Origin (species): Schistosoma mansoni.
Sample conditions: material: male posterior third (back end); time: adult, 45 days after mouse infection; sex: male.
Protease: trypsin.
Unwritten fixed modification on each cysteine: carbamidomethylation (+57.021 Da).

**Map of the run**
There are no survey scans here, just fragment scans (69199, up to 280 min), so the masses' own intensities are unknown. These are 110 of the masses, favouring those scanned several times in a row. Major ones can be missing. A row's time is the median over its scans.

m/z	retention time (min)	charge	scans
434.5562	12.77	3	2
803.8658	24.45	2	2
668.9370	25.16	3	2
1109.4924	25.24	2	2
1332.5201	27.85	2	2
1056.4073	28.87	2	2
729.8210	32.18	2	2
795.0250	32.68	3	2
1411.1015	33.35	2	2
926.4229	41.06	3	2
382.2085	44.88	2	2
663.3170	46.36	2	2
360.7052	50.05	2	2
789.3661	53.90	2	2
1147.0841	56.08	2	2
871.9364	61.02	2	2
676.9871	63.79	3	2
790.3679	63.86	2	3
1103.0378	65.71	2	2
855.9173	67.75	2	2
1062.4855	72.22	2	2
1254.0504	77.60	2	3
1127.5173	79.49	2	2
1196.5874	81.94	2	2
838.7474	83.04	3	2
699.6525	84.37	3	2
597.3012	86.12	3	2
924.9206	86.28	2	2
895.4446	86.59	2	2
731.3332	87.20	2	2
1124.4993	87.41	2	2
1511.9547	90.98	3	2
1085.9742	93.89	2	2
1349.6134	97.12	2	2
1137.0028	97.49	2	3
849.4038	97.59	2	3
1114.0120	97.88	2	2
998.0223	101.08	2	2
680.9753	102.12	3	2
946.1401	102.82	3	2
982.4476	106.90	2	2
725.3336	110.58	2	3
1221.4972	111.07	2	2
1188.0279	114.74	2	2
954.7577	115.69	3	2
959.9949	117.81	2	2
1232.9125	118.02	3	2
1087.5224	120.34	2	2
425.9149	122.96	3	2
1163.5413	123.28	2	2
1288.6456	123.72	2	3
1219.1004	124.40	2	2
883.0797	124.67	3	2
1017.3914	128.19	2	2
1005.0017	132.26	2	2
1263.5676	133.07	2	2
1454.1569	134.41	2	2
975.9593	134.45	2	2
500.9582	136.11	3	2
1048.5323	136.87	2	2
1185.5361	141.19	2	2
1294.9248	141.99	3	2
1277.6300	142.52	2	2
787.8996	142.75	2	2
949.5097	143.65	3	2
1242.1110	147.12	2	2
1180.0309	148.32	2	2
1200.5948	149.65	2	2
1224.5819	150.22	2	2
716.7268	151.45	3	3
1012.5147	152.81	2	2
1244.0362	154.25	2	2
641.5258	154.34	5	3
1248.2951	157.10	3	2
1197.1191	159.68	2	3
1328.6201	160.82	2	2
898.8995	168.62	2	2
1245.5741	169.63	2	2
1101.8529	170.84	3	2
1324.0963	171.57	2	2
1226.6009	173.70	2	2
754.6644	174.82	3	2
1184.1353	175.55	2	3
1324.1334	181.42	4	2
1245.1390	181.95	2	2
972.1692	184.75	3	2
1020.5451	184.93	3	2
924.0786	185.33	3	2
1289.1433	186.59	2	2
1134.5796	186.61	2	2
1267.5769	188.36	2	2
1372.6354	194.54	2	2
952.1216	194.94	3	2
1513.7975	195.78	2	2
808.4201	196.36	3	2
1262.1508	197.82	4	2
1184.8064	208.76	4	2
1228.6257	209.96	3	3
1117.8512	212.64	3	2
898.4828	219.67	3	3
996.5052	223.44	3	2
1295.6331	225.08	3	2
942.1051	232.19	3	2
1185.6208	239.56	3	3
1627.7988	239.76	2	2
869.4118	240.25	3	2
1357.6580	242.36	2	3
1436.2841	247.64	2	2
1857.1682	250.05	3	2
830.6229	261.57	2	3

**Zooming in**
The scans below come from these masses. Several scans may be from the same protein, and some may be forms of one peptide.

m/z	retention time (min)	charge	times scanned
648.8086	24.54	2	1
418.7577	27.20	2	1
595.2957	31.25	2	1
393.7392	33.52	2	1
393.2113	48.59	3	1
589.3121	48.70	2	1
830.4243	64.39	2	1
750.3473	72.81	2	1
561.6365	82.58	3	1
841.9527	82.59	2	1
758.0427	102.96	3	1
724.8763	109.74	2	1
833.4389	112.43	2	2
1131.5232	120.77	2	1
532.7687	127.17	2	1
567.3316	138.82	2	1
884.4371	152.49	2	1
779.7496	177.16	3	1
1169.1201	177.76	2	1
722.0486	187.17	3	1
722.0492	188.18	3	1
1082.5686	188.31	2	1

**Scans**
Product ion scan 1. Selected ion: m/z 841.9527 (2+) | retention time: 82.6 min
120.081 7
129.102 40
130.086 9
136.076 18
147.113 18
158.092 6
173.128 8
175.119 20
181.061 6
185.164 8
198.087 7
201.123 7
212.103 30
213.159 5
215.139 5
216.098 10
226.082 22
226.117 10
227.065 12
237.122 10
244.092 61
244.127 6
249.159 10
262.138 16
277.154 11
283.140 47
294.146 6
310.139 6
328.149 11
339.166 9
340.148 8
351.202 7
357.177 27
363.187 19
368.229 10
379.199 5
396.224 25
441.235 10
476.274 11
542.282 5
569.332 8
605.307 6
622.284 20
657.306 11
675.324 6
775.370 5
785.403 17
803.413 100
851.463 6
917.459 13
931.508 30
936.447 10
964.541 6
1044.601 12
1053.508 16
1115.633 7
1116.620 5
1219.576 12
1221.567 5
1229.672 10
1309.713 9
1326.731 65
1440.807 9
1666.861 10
Suggested sequence: QDLPNALKPTELTDK (very high, 99%)
Protein: ADP-ribosylation factor (A0A3Q0KE19)
Annotation: y1-H2O = 129.102, y1-NH3 = 130.086, y1 = 147.113, internal PN = 212.103, internal LT = 215.139, a2 = 216.098, b2-H2O = 226.082, b2-NH3 = 227.065, b2 = 244.092, y2-H2O = 244.127, y2 = 262.138, internal PNA = 283.140, internal PTE-H2O = 310.139, internal PTE = 328.149, b3-H2O = 339.166, b3-NH3 = 340.148, b3 = 357.177, y3 = 363.187, internal LPNA = 396.224, internal PTEL = 441.235, y4 = 476.274, internal PTELT = 542.282, y5 = 605.307, b6-NH3 = 622.284, internal PTELTD = 657.306, y7-H2O = 785.403, y7 = 803.413, y8 = 931.508, y9 = 1044.601, y10 = 1115.633, y11 = 1229.672, y12 = 1326.731

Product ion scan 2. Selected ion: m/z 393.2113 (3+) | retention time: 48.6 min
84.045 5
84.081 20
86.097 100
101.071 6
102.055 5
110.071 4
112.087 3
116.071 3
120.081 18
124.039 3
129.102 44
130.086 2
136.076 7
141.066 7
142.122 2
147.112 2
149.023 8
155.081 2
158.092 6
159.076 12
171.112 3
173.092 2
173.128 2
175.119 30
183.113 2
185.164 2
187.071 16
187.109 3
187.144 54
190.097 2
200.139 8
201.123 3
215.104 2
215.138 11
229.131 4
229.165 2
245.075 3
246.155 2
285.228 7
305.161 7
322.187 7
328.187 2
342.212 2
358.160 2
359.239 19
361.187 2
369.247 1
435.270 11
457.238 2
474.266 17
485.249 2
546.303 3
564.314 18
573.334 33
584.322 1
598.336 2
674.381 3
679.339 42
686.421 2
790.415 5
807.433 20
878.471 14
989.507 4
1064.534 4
Suggested sequence: IGEAKDELFR (very high, 99%)
Protein: ADP-ribosylation factor (A0A3Q0KE19)
Annotation: imm E-H2O = 84.045, imm K-NH3 = 84.081, imm L/I = 86.097, imm E = 102.055, imm R-NH3 = 112.087, imm F = 120.081, y1-NH3 = 158.092, internal GE-CO = 159.076, b2 = 171.112, y1 = 175.119, internal GE = 187.071, internal AK = 200.139, internal DE = 245.075, y2-NH3 = 305.161, y2 = 322.187, internal DEL = 358.160, y3 = 435.270, y4-H2O = 546.303, y4 = 564.314, y5 = 679.339, y6-NH3 = 790.415, y6 = 807.433, y7 = 878.471, y8-H2O = 989.507, y9 = 1064.534

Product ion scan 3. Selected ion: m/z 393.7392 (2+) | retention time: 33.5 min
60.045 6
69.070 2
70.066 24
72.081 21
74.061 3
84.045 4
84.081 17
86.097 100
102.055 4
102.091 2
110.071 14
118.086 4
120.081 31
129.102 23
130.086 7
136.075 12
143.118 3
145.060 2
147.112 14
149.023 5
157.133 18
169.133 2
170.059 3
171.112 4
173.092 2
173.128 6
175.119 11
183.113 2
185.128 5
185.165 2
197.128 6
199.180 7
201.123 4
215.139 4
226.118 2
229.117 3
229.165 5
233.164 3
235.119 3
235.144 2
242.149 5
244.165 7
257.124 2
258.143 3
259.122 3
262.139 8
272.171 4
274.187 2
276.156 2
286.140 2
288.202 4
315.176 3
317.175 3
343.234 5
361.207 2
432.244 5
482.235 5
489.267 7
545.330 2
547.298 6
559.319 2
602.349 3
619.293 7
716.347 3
Suggested sequence: ALIGAVDK (very high, 99%)
Protein: Mitochondrial pyruvate carrier (G4VLQ2)
Annotation: imm V = 72.081, imm K-NH3 = 84.081, imm L/I = 86.097, y1-H2O = 129.102, y1-NH3 = 130.086, y1 = 147.112, a2 = 157.133, b2 = 185.128, internal IGA = 242.149, y2 = 262.139, internal AVD = 286.140, y3 = 361.207, y4 = 432.244, y5 = 489.267, y6 = 602.349

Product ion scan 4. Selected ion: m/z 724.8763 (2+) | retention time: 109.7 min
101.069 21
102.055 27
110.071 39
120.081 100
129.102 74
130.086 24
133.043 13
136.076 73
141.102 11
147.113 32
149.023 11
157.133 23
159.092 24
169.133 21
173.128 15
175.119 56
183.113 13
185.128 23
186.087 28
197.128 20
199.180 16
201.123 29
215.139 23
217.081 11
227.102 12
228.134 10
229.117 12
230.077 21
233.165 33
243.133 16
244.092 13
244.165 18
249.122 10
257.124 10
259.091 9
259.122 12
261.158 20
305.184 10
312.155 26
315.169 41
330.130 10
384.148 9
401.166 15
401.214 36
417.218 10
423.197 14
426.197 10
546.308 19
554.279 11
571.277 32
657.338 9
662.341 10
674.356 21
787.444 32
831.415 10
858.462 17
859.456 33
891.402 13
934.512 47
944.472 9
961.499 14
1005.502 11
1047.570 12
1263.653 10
Suggested sequence: NADTLFLQNSLGR (very high, 99%)
Protein: Fascin, putative (C4QKQ7)
Annotation: imm F = 120.081, y1 = 175.119, b2 = 186.087, internal NSL = 315.169, b4-H2O = 384.148, y5 = 546.308, y6-NH3 = 657.338, y6 = 674.356, y7 = 787.444, y8 = 934.512, y11 = 1263.653

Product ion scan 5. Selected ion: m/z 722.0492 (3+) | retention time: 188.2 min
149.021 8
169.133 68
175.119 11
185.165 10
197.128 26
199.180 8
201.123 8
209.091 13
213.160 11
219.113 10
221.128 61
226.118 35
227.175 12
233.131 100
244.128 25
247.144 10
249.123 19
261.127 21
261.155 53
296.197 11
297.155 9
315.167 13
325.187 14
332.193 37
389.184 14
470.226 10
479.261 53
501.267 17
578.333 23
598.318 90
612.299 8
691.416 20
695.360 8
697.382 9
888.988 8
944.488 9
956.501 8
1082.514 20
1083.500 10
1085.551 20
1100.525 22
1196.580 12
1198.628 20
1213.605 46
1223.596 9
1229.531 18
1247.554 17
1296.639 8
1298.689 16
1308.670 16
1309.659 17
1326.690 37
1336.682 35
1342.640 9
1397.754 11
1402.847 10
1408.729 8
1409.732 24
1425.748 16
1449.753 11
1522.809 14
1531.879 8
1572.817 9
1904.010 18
Suggested sequence: M[Oxidation]LQEDELRDTLLLVFANK (very high, 99%)
Protein: ADP-ribosylation factor (A0A3Q0KE19)
Annotation: b2-CH4SO = 197.128, a2 = 233.131, y2-NH3 = 244.128, b2 = 261.127, y2 = 261.155, y3-NH3 = 315.167, b3-CH4SO = 325.187, y3 = 332.193, b3 = 389.184, y4 = 479.261, y5 = 578.333, y6 = 691.416, b9-CH4SO = 1082.514, b10-H2O = 1229.531, b10 = 1247.554, b11-CH4SO = 1296.639, b11-H2O = 1342.640, y12 = 1402.847, b12-CH4SO = 1409.732, b13-CH4SO = 1522.809, y13 = 1531.879, b16 = 1904.010

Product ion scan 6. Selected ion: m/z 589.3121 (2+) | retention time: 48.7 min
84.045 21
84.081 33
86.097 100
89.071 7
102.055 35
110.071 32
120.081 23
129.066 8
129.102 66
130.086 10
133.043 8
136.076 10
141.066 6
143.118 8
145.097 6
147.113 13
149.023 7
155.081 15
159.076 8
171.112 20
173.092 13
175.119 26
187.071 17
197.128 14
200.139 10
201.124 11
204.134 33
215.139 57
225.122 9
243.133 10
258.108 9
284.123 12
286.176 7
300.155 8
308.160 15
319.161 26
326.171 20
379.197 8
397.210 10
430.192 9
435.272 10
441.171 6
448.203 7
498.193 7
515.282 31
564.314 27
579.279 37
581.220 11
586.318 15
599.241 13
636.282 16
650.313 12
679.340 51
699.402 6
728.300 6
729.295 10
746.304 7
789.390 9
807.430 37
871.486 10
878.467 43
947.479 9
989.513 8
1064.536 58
Same neutral mass as scan 2, in a different charge state and at about the same time. Recurring here: that scan's b2, y1, y3, y4, y5, y6, y7 and y9.
Suggested sequence: IGEAKDELFR (very high, 99%)
Protein: ADP-ribosylation factor (A0A3Q0KE19)
Annotation: imm E-H2O = 84.045, imm K-NH3 = 84.081, imm L/I = 86.097, imm E = 102.055, imm F = 120.081, a2 = 143.118, b2 = 171.112, y1 = 175.119, internal GEA = 258.108, b3 = 300.155, y3 = 435.272, y4 = 564.314, y5 = 679.340, y6 = 807.430, y7 = 878.467, y8-H2O = 989.513, y9 = 1064.536

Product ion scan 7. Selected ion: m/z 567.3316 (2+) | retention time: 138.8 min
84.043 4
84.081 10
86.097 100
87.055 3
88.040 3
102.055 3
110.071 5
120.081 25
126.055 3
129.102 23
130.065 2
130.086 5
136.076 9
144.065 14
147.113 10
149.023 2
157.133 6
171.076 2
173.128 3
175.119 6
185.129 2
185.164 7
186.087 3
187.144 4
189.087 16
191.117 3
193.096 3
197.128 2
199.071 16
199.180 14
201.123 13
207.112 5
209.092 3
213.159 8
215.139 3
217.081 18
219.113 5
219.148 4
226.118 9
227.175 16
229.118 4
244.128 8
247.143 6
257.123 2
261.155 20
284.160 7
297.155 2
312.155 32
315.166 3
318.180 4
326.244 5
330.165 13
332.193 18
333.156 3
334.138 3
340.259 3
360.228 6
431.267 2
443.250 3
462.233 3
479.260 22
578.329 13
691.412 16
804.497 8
Against scan 5, this peptide measures about 1030.48 Da lighter. The peaks in common include that scan's y2, y3, y4, y5 and y6. Shifted by that mass: scan 5's b10 to 217.081 (b2 here).
Suggested sequence: DTLLLVFANK (very high, 99%)
Protein: ADP-ribosylation factor (A0A3Q0KE19)
Annotation: imm K-NH3 = 84.081, imm L/I = 86.097, imm N = 87.055, a1 = 88.040, imm F = 120.081, y1-H2O = 129.102, y1-NH3 = 130.086, y1 = 147.113, internal LV-CO = 185.164, internal AN = 186.087, internal TL-CO = 187.144, a2 = 189.087, internal FA-CO = 191.117, internal TL-H2O = 197.128, b2-H2O = 199.071, internal LL-CO = 199.180, internal LV = 213.159, internal TL = 215.139, b2 = 217.081, internal FA = 219.113, internal VF-CO = 219.148, internal LL = 227.175, y2-NH3 = 244.128, internal VF = 247.143, y2 = 261.155, b3-H2O = 312.155, y3-NH3 = 315.166, internal VFA = 318.180, internal LLV = 326.244, b3 = 330.165, y3 = 332.193, internal FAN = 333.156, internal LLL = 340.259, internal LVF = 360.228, internal LVFA = 431.267, b4 = 443.250, y4-NH3 = 462.233, y4 = 479.260, y5 = 578.329, y6 = 691.412, y7 = 804.497

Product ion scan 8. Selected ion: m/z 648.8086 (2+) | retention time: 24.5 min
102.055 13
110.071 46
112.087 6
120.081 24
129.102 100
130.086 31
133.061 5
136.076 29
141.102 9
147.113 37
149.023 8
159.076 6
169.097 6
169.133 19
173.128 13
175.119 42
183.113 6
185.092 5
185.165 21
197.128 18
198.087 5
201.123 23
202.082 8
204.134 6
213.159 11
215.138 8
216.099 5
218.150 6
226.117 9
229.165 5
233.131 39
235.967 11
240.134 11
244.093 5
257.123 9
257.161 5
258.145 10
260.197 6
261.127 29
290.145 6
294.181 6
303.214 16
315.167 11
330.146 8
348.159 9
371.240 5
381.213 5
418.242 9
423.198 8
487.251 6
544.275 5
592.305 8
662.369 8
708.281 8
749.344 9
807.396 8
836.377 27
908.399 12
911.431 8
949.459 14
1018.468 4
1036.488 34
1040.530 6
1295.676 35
Suggested sequence: M[Oxidation]LSLSSEDDRK (very high, 99%)
Protein: Neural proliferation differentiation and control protein (A0A5K4FBA6)
Annotation: imm E = 102.055, imm R-NH3 = 112.087, y1-H2O = 129.102, y1-NH3 = 130.086, y1 = 147.113, b2-CH4SO = 197.128, a2 = 233.131, b2 = 261.127, y2 = 303.214, b3-H2O = 330.146, b3 = 348.159, y3 = 418.242, y6 = 749.344, y7 = 836.377, y8 = 949.459, y9 = 1036.488

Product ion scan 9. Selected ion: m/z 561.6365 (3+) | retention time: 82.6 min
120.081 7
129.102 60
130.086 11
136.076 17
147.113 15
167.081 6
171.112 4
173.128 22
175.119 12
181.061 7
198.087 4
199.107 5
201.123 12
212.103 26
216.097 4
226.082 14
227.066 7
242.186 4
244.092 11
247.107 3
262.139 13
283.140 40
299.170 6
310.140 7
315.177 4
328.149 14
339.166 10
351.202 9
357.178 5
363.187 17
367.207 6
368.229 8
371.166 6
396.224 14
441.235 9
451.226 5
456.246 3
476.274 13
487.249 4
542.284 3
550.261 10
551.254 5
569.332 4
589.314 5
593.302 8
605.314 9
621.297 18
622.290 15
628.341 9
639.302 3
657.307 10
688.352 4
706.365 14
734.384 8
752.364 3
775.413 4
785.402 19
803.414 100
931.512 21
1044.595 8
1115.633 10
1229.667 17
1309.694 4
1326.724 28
The same neutral mass as scan 1, at another charge and at about the same time. The peaks in common include that scan's y4, y5, y7, y8, y9, y10, y11 and y12.
Suggested sequence: QDLPNALKPTELTDK (very high, 99%)
Protein: ADP-ribosylation factor (A0A3Q0KE19)
Annotation: y1-H2O = 129.102, y1-NH3 = 130.086, y1 = 147.113, internal PT-CO = 171.112, internal PT = 199.107, internal PN = 212.103, a2 = 216.097, b2-H2O = 226.082, b2-NH3 = 227.066, internal LK = 242.186, b2 = 244.092, y2 = 262.139, internal PNA = 283.140, internal NAL = 299.170, internal PTE-H2O = 310.140, internal PTE = 328.149, b3-H2O = 339.166, b3 = 357.178, y3 = 363.187, internal LPNA = 396.224, internal PTEL = 441.235, internal KPTE = 456.246, y4 = 476.274, internal PTELT = 542.284, b5-H2O = 550.261, b5-NH3 = 551.254, y5 = 605.314, b6-H2O = 621.297, b6-NH3 = 622.290, b6 = 639.302, internal PTELTD = 657.307, y6-H2O = 688.352, y6 = 706.365, b7-H2O = 734.384, y7-H2O = 785.402, y7 = 803.414, y8 = 931.512, y9 = 1044.595, y10 = 1115.633, y11 = 1229.667, y12-NH3 = 1309.694, y12 = 1326.724

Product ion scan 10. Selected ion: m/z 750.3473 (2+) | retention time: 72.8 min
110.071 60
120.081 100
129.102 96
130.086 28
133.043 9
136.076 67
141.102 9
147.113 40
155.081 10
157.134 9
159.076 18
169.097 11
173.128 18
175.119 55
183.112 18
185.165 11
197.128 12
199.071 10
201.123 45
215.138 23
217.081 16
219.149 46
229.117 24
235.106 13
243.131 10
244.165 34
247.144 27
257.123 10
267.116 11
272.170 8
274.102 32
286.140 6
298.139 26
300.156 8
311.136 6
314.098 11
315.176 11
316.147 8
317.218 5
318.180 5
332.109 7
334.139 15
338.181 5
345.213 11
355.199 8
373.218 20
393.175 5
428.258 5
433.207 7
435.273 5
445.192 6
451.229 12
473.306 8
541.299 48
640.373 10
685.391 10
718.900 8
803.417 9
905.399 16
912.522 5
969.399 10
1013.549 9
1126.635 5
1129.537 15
Suggested sequence: unassigned

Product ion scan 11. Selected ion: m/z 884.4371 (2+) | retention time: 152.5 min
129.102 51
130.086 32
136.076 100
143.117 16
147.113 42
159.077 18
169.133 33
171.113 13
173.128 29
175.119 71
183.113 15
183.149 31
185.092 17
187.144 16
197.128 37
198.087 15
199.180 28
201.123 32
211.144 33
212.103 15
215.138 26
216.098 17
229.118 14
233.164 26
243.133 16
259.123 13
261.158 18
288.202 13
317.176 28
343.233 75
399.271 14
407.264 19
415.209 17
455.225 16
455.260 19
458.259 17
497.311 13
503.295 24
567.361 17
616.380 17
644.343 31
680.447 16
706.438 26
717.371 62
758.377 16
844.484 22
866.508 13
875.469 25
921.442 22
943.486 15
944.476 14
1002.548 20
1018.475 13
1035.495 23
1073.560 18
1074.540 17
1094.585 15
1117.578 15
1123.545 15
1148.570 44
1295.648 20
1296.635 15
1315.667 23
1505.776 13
Suggested sequence: ASGSGLFLNYNWDPVK (very high, 99%)
Protein: Mannosyl-glycoprotein endo-beta-N-acetylglucosaminidase (A0A3Q0KTF5)
Annotation: y1-H2O = 129.102, y1-NH3 = 130.086, imm Y = 136.076, y1 = 147.113, b2 = 159.077, b3-H2O = 198.087, b3 = 216.098, y3 = 343.233, b6-H2O = 455.225, y4 = 458.259, y5 = 644.343, y6 = 758.377, y7 = 921.442, y8-NH3 = 1018.475, y8 = 1035.495, y9 = 1148.570, y10 = 1295.648

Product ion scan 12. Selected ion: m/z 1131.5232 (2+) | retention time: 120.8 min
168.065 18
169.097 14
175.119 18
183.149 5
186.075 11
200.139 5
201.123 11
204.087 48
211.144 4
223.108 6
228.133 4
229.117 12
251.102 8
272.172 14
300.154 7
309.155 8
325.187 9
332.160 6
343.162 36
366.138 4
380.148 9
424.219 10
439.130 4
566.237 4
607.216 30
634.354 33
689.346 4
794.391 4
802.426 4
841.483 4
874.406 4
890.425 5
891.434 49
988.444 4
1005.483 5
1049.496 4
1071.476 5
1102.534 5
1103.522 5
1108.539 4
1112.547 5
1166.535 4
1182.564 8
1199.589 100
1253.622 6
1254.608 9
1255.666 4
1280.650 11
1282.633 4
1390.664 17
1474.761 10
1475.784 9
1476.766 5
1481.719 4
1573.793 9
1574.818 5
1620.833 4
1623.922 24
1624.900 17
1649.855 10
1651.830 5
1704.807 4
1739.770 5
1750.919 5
Suggested sequence: no confident match

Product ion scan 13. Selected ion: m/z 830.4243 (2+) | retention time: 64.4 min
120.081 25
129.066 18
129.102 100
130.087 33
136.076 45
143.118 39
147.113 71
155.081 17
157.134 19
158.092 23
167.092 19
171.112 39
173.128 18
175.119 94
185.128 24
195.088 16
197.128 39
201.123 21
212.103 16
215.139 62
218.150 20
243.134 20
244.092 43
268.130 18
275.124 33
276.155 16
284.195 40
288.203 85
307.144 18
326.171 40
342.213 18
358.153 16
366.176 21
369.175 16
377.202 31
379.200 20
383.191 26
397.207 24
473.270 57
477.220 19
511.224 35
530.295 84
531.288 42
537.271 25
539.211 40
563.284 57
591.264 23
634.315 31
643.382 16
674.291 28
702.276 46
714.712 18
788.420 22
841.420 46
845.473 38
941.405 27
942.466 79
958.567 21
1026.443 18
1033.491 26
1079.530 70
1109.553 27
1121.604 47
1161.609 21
Suggested sequence: DQTGHYLTTIGPGTAK (very high, 99%)
Protein: Fascin, putative (C4QKQ7)
Annotation: y1-H2O = 129.102, y1-NH3 = 130.087, imm Y = 136.076, y1 = 147.113, y2-NH3 = 201.123, internal GPG = 212.103, y2 = 218.150, b2 = 244.092, internal GHY = 358.153, y5 = 473.270, a5 = 511.224, y6 = 530.295, b5 = 539.211, y7 = 643.382, a6 = 674.291, b6 = 702.276, y9 = 845.473, y10 = 958.567, y11 = 1121.604

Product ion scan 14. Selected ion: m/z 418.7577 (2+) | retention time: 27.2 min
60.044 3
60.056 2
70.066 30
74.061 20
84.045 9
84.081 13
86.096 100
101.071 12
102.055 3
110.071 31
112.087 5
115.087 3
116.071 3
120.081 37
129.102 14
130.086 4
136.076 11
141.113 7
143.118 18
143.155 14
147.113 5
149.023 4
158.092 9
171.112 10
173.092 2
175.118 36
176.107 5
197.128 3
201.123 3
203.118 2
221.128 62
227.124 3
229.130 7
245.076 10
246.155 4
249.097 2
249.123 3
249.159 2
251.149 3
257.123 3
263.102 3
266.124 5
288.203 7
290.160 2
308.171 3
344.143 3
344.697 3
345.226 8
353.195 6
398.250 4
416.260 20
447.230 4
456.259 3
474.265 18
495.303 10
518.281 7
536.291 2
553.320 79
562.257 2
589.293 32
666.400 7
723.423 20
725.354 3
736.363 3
Suggested sequence: LGLHQLR (very high, 99%)
Protein: ADP-ribosylation factor (A0A3Q0KE19)
Annotation: imm Q-NH3 = 84.045, imm L/I = 86.096, imm Q = 101.071, imm H = 110.071, imm R-NH3 = 112.087, a2 = 143.118, y1-NH3 = 158.092, b2 = 171.112, y1 = 175.118, internal LH = 251.149, internal HQ = 266.124, y2 = 288.203, internal GLH = 308.171, y3-H2O = 398.250, y3 = 416.260, y4-NH3 = 536.291, y4 = 553.320, y5 = 666.400, y6 = 723.423
Apparently also in the isolation window: TFDEVAR (2+, m/z 419.21): y2 = 246.155, b2 = 249.123, y3 = 345.226, y4 = 474.265, y5 = 589.293, y6 = 736.363

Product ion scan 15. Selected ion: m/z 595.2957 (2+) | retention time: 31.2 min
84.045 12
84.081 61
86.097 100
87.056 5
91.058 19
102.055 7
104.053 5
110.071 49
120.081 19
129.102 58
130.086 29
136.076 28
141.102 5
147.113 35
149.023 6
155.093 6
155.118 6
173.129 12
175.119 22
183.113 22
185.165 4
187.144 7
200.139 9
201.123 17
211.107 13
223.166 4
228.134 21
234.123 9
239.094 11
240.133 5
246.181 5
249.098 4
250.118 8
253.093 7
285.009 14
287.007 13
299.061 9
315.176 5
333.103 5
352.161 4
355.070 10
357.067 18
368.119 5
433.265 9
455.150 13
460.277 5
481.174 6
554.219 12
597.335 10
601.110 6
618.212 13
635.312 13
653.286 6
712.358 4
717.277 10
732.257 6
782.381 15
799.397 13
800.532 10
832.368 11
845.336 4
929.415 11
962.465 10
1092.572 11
Suggested sequence: LNYSDHDVVK (very high, 99%)
Protein: MHD domain-containing protein (A0A5K4FE49)
Annotation: imm K-NH3 = 84.081, imm L/I = 86.097, imm N = 87.056, imm H = 110.071, y1-H2O = 129.102, y1-NH3 = 130.086, imm Y = 136.076, y1 = 147.113, a2 = 200.139, b2-NH3 = 211.107, b2 = 228.134, y2 = 246.181, internal HDV = 352.161, internal DHD = 368.119, internal SDHD = 455.150, y4 = 460.277, y5 = 597.335, y6 = 712.358, y7 = 799.397, b7 = 845.336, y8 = 962.465

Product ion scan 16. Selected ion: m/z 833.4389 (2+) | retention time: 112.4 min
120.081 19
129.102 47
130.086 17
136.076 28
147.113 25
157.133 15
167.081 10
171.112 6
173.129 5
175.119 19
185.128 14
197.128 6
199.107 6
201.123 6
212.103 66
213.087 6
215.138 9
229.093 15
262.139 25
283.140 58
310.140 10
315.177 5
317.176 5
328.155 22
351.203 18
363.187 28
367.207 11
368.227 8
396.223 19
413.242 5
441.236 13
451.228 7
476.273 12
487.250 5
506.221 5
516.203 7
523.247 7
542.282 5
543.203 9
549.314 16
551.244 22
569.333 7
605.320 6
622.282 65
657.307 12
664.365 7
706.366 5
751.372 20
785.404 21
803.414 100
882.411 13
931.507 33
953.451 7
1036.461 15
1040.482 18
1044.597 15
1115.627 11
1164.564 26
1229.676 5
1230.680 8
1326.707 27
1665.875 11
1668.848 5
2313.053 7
Against scan 9, this peptide measures about 17.02 Da lighter. The peaks in common include scan 9's y4, y5, y6, y7, y8, y9, y10 and y11. Moved by the same mass: that scan's b6 to 622.282.
Suggested sequence: [Gln->pyro-Glu]-QDLPNALKPTELTDK (very high, 99%)
Protein: ADP-ribosylation factor (A0A3Q0KE19)
Annotation: y1-H2O = 129.102, y1-NH3 = 130.086, y1 = 147.113, internal AL-CO = 157.133, internal PT-CO = 171.112, internal AL = 185.128, internal LT-H2O = 197.128, internal PT = 199.107, internal PN = 212.103, internal LT = 215.138, y2 = 262.139, internal PNA = 283.140, y3 = 363.187, internal LPNA = 396.223, internal PTEL = 441.236, y4 = 476.273, a5 = 523.247, internal PTELT = 542.282, y10-H2O(2+) = 549.314, b5 = 551.244, y5 = 605.320, b6 = 622.282, internal PTELTD = 657.307, y6 = 706.366, b14-H2O(2+) = 751.372, y7-H2O = 785.404, y7 = 803.414, y8 = 931.507, y9 = 1044.597, y10 = 1115.627, y11 = 1229.676, p = 1665.875

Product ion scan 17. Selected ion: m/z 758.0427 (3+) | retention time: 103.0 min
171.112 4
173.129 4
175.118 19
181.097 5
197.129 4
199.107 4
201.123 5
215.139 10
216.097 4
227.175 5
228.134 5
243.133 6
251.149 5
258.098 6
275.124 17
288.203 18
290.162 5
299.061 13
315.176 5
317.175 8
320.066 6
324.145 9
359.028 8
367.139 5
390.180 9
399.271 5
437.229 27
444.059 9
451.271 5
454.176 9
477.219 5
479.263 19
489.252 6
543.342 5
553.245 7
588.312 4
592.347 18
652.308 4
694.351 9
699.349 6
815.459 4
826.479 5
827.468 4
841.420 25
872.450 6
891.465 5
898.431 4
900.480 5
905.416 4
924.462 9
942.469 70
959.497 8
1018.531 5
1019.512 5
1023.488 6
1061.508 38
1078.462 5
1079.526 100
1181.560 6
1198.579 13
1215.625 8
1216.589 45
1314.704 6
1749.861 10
Suggested sequence: IEVHIPTPM[Oxidation]NTSGVQVVCM[Oxidation]K (high, 90%)
Protein: MHD domain-containing protein (A0A5K4FE49)
Annotation: a2 = 215.139, b2 = 243.133, y3-CH4SO = 390.180, y3 = 454.176, b4 = 479.263, y4 = 553.245, y5-CH4SO = 588.312, b5 = 592.347, y5 = 652.308, y9-CH4SO = 959.497, y9 = 1023.488

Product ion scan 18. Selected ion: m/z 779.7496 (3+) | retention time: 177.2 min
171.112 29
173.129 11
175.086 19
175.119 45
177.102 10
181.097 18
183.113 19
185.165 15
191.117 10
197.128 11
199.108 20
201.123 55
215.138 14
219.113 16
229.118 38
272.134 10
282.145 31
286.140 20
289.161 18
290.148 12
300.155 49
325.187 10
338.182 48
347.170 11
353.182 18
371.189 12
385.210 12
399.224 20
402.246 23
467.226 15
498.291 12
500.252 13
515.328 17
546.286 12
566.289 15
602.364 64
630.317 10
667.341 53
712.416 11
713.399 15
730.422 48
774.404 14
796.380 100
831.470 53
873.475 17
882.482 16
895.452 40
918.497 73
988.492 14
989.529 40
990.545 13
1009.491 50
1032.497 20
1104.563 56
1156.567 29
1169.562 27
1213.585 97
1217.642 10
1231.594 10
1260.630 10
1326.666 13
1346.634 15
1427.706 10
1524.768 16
Suggested sequence: LGEVVTTIPTIGFNVETVEYR (very high, 99%)
Protein: ADP-ribosylation factor (A0A3Q0KE19)
Annotation: b2 = 171.112, internal VT-CO = 173.129, y1 = 175.119, internal PT-H2O = 181.097, internal VT-H2O = 183.113, internal TI-H2O = 197.128, internal PT = 199.108, internal VT = 201.123, internal TI = 215.138, b3-H2O = 282.145, internal GEV = 286.140, b3 = 300.155, y2 = 338.182, internal GEVV = 385.210, b4 = 399.224, y3 = 467.226, b5 = 498.291, y4 = 566.289, y5 = 667.341, y6 = 796.380, y7 = 895.452, y8 = 1009.491, y9 = 1156.567, y10 = 1213.585, y11 = 1326.666, y12 = 1427.706, y13 = 1524.768
Apparently also in the isolation window: EVAAFAQFGSDLDASTQSLLNR (3+, m/z 780.72): b2 = 229.118, y2 = 289.161, b4 = 371.189, y3 = 402.246, y4 = 515.328, y5 = 602.364, y6 = 730.422, y7 = 831.470, y8 = 918.497, y10 = 1104.563, y11 = 1217.642

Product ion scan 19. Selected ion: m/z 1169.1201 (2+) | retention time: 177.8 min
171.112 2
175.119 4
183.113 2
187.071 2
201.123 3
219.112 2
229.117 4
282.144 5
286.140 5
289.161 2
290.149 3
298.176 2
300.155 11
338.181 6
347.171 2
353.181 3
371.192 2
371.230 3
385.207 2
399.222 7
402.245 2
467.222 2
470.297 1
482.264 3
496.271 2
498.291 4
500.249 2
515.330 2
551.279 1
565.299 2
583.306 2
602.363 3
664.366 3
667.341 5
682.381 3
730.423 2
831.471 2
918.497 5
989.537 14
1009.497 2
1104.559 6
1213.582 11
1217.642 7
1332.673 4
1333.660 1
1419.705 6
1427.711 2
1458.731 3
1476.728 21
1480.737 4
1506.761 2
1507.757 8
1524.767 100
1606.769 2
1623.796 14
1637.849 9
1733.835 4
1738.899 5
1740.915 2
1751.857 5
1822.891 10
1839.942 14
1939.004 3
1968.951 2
The same neutral mass as scan 18, in a different charge state. Shared peaks include scan 18's y1, y2, y3, y5, y8, y10, y12 and y13.
Suggested sequence: LGEVVTTIPTIGFNVETVEYR (very high, 99%)
Protein: ADP-ribosylation factor (A0A3Q0KE19)
Annotation: b2 = 171.112, y1 = 175.119, internal VT-H2O = 183.113, internal GE = 187.071, internal VT = 201.123, internal EV = 229.117, b3-H2O = 282.144, internal GEV = 286.140, b3 = 300.155, y2 = 338.181, a4 = 371.230, internal GEVV = 385.207, b4 = 399.222, y3 = 467.222, a5 = 470.297, b5 = 498.291, y5 = 667.341, b7-H2O = 682.381, y8 = 1009.497, y10 = 1213.582, y12 = 1427.711, y13-H2O = 1506.761, y13 = 1524.767, y14 = 1637.849, y15 = 1738.899, y16 = 1839.942, y17 = 1939.004

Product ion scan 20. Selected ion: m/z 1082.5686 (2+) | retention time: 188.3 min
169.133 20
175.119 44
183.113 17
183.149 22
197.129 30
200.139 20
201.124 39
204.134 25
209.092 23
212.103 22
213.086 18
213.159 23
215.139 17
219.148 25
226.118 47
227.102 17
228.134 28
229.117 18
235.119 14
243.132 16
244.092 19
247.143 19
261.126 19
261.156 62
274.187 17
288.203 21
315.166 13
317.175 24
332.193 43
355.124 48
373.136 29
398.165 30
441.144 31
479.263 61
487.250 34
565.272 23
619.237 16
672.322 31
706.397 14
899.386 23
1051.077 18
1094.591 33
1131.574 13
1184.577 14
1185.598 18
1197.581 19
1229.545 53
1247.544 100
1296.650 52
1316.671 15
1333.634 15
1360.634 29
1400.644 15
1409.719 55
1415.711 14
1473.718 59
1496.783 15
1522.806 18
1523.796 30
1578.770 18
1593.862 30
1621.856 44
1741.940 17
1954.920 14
The same neutral mass as scan 5, at another charge and at about the same time. Shared peaks include that scan's b2, b10, y2, y3 and y4.
Suggested sequence: M[Oxidation]LQEDELRDTLLLVFANK (high, 90%)
Protein: ADP-ribosylation factor (A0A3Q0KE19)
Annotation: b2-CH4SO = 197.129, b2 = 261.126, y2 = 261.156, y3-NH3 = 315.166, y3 = 332.193, internal QED-H2O = 355.124, internal QED = 373.136, y4 = 479.263, b11-NH3(2+) = 672.322, b10-H2O = 1229.545, b10 = 1247.544, b11 = 1360.634, b12-CH4SO = 1409.719, b12 = 1473.718, b13-CH4SO = 1522.806

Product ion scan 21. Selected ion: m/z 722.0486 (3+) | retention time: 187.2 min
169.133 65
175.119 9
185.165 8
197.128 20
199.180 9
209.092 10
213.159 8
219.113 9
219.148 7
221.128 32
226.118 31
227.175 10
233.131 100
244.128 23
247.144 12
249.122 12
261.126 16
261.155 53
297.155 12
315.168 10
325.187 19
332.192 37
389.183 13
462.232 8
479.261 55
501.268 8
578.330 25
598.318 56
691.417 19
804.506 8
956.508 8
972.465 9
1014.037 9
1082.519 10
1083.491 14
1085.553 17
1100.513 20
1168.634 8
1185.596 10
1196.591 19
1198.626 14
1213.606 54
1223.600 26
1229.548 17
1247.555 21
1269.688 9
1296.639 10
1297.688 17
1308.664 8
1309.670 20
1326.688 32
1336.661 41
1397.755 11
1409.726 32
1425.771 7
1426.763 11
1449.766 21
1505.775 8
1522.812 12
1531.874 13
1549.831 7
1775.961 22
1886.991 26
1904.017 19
Same neutral mass as scan 20, in a different charge state. Shared peaks include scan 20's b2, b10, y2, y3 and y4.
Suggested sequence: M[Oxidation]LQEDELRDTLLLVFANK (very high, 99%)
Protein: ADP-ribosylation factor (A0A3Q0KE19)
Annotation: b2-CH4SO = 197.128, a2 = 233.131, y2-NH3 = 244.128, b2 = 261.126, y2 = 261.155, y3-NH3 = 315.168, b3-CH4SO = 325.187, y3 = 332.192, b3 = 389.183, y4-NH3 = 462.232, y4 = 479.261, y5 = 578.330, y6 = 691.417, y7 = 804.506, b10-H2O = 1229.548, b10 = 1247.555, b11-CH4SO = 1296.639, b12-CH4SO = 1409.726, b13-CH4SO = 1522.812, y13 = 1531.874, y15 = 1775.961, b16-NH3 = 1886.991, b16 = 1904.017

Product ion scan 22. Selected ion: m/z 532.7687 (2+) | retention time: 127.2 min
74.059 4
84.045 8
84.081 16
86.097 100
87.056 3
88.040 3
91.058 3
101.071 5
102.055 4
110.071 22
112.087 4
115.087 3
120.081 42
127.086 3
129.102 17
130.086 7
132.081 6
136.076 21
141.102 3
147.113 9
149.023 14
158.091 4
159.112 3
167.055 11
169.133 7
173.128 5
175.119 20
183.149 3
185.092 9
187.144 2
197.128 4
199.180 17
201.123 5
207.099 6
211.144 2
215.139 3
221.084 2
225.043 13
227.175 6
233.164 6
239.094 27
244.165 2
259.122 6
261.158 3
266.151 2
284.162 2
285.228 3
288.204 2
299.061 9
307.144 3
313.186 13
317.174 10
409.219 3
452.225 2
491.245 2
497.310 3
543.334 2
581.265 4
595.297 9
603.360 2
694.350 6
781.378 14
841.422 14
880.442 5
Suggested sequence: SPVWWSFR (very high, 99%)
Protein: Fascin, putative (C4QKQ7)
Annotation: imm R-NH3 = 112.087, imm F = 120.081, y1-NH3 = 158.091, y1 = 175.119, b2 = 185.092, b3-H2O = 266.151, b3 = 284.162, y3 = 409.219, b4-H2O = 452.225, y4 = 595.297, y5 = 781.378, y6 = 880.442

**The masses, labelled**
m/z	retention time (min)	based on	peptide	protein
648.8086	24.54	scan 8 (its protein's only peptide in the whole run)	M[Oxidation]LSLSSEDDRK	Neural proliferation differentiation and control protein (A0A5K4FBA6) (rests on one peptide)
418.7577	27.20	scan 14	LGLHQLR	ADP-ribosylation factor (A0A3Q0KE19)
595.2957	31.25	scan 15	LNYSDHDVVK	MHD domain-containing protein (A0A5K4FE49)
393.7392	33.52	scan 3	ALIGAVDK	Mitochondrial pyruvate carrier (G4VLQ2)
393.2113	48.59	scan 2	IGEAKDELFR	ADP-ribosylation factor (A0A3Q0KE19)
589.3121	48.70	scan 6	IGEAKDELFR	ADP-ribosylation factor (A0A3Q0KE19)
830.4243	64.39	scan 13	DQTGHYLTTIGPGTAK	Fascin, putative (C4QKQ7)
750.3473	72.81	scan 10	unassigned	-
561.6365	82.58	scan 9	QDLPNALKPTELTDK	ADP-ribosylation factor (A0A3Q0KE19)
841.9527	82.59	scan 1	QDLPNALKPTELTDK	ADP-ribosylation factor (A0A3Q0KE19)
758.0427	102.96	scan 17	IEVHIPTPM[Oxidation]NTSGVQVVCM[Oxidation]K	MHD domain-containing protein (A0A5K4FE49)
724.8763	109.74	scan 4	NADTLFLQNSLGR	Fascin, putative (C4QKQ7)
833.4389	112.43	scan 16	[Gln->pyro-Glu]-QDLPNALKPTELTDK	ADP-ribosylation factor (A0A3Q0KE19)
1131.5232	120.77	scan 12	unassigned	-
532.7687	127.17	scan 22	SPVWWSFR	Fascin, putative (C4QKQ7)
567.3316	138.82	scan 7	DTLLLVFANK	ADP-ribosylation factor (A0A3Q0KE19)
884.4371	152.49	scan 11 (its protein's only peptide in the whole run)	ASGSGLFLNYNWDPVK	Mannosyl-glycoprotein endo-beta-N-acetylglucosaminidase (A0A3Q0KTF5) (rests on one peptide)
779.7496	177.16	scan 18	LGEVVTTIPTIGFNVETVEYR	ADP-ribosylation factor (A0A3Q0KE19)
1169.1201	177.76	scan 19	LGEVVTTIPTIGFNVETVEYR	ADP-ribosylation factor (A0A3Q0KE19)
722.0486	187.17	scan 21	M[Oxidation]LQEDELRDTLLLVFANK	ADP-ribosylation factor (A0A3Q0KE19)
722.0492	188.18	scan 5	M[Oxidation]LQEDELRDTLLLVFANK	ADP-ribosylation factor (A0A3Q0KE19)
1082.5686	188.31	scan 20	M[Oxidation]LQEDELRDTLLLVFANK	ADP-ribosylation factor (A0A3Q0KE19)

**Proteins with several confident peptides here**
- Scans 1, 2, 5, 6, 7, 9, 14, 16, 18, 19, 20 and 21: 6 peptides of ADP-ribosylation factor (A0A3Q0KE19). These scans cover residues 39-59 and 100-149 of its 181 residues.
- Scans 4, 13 and 22: 3 peptides of Fascin, putative (C4QKQ7). These scans cover residues 57-69, 127-134 and 250-265 of its 618 residues.
- Scans 15 and 17: 2 peptides of MHD domain-containing protein (A0A5K4FE49). These scans cover residues 228-247 and 320-329 of its 344 residues.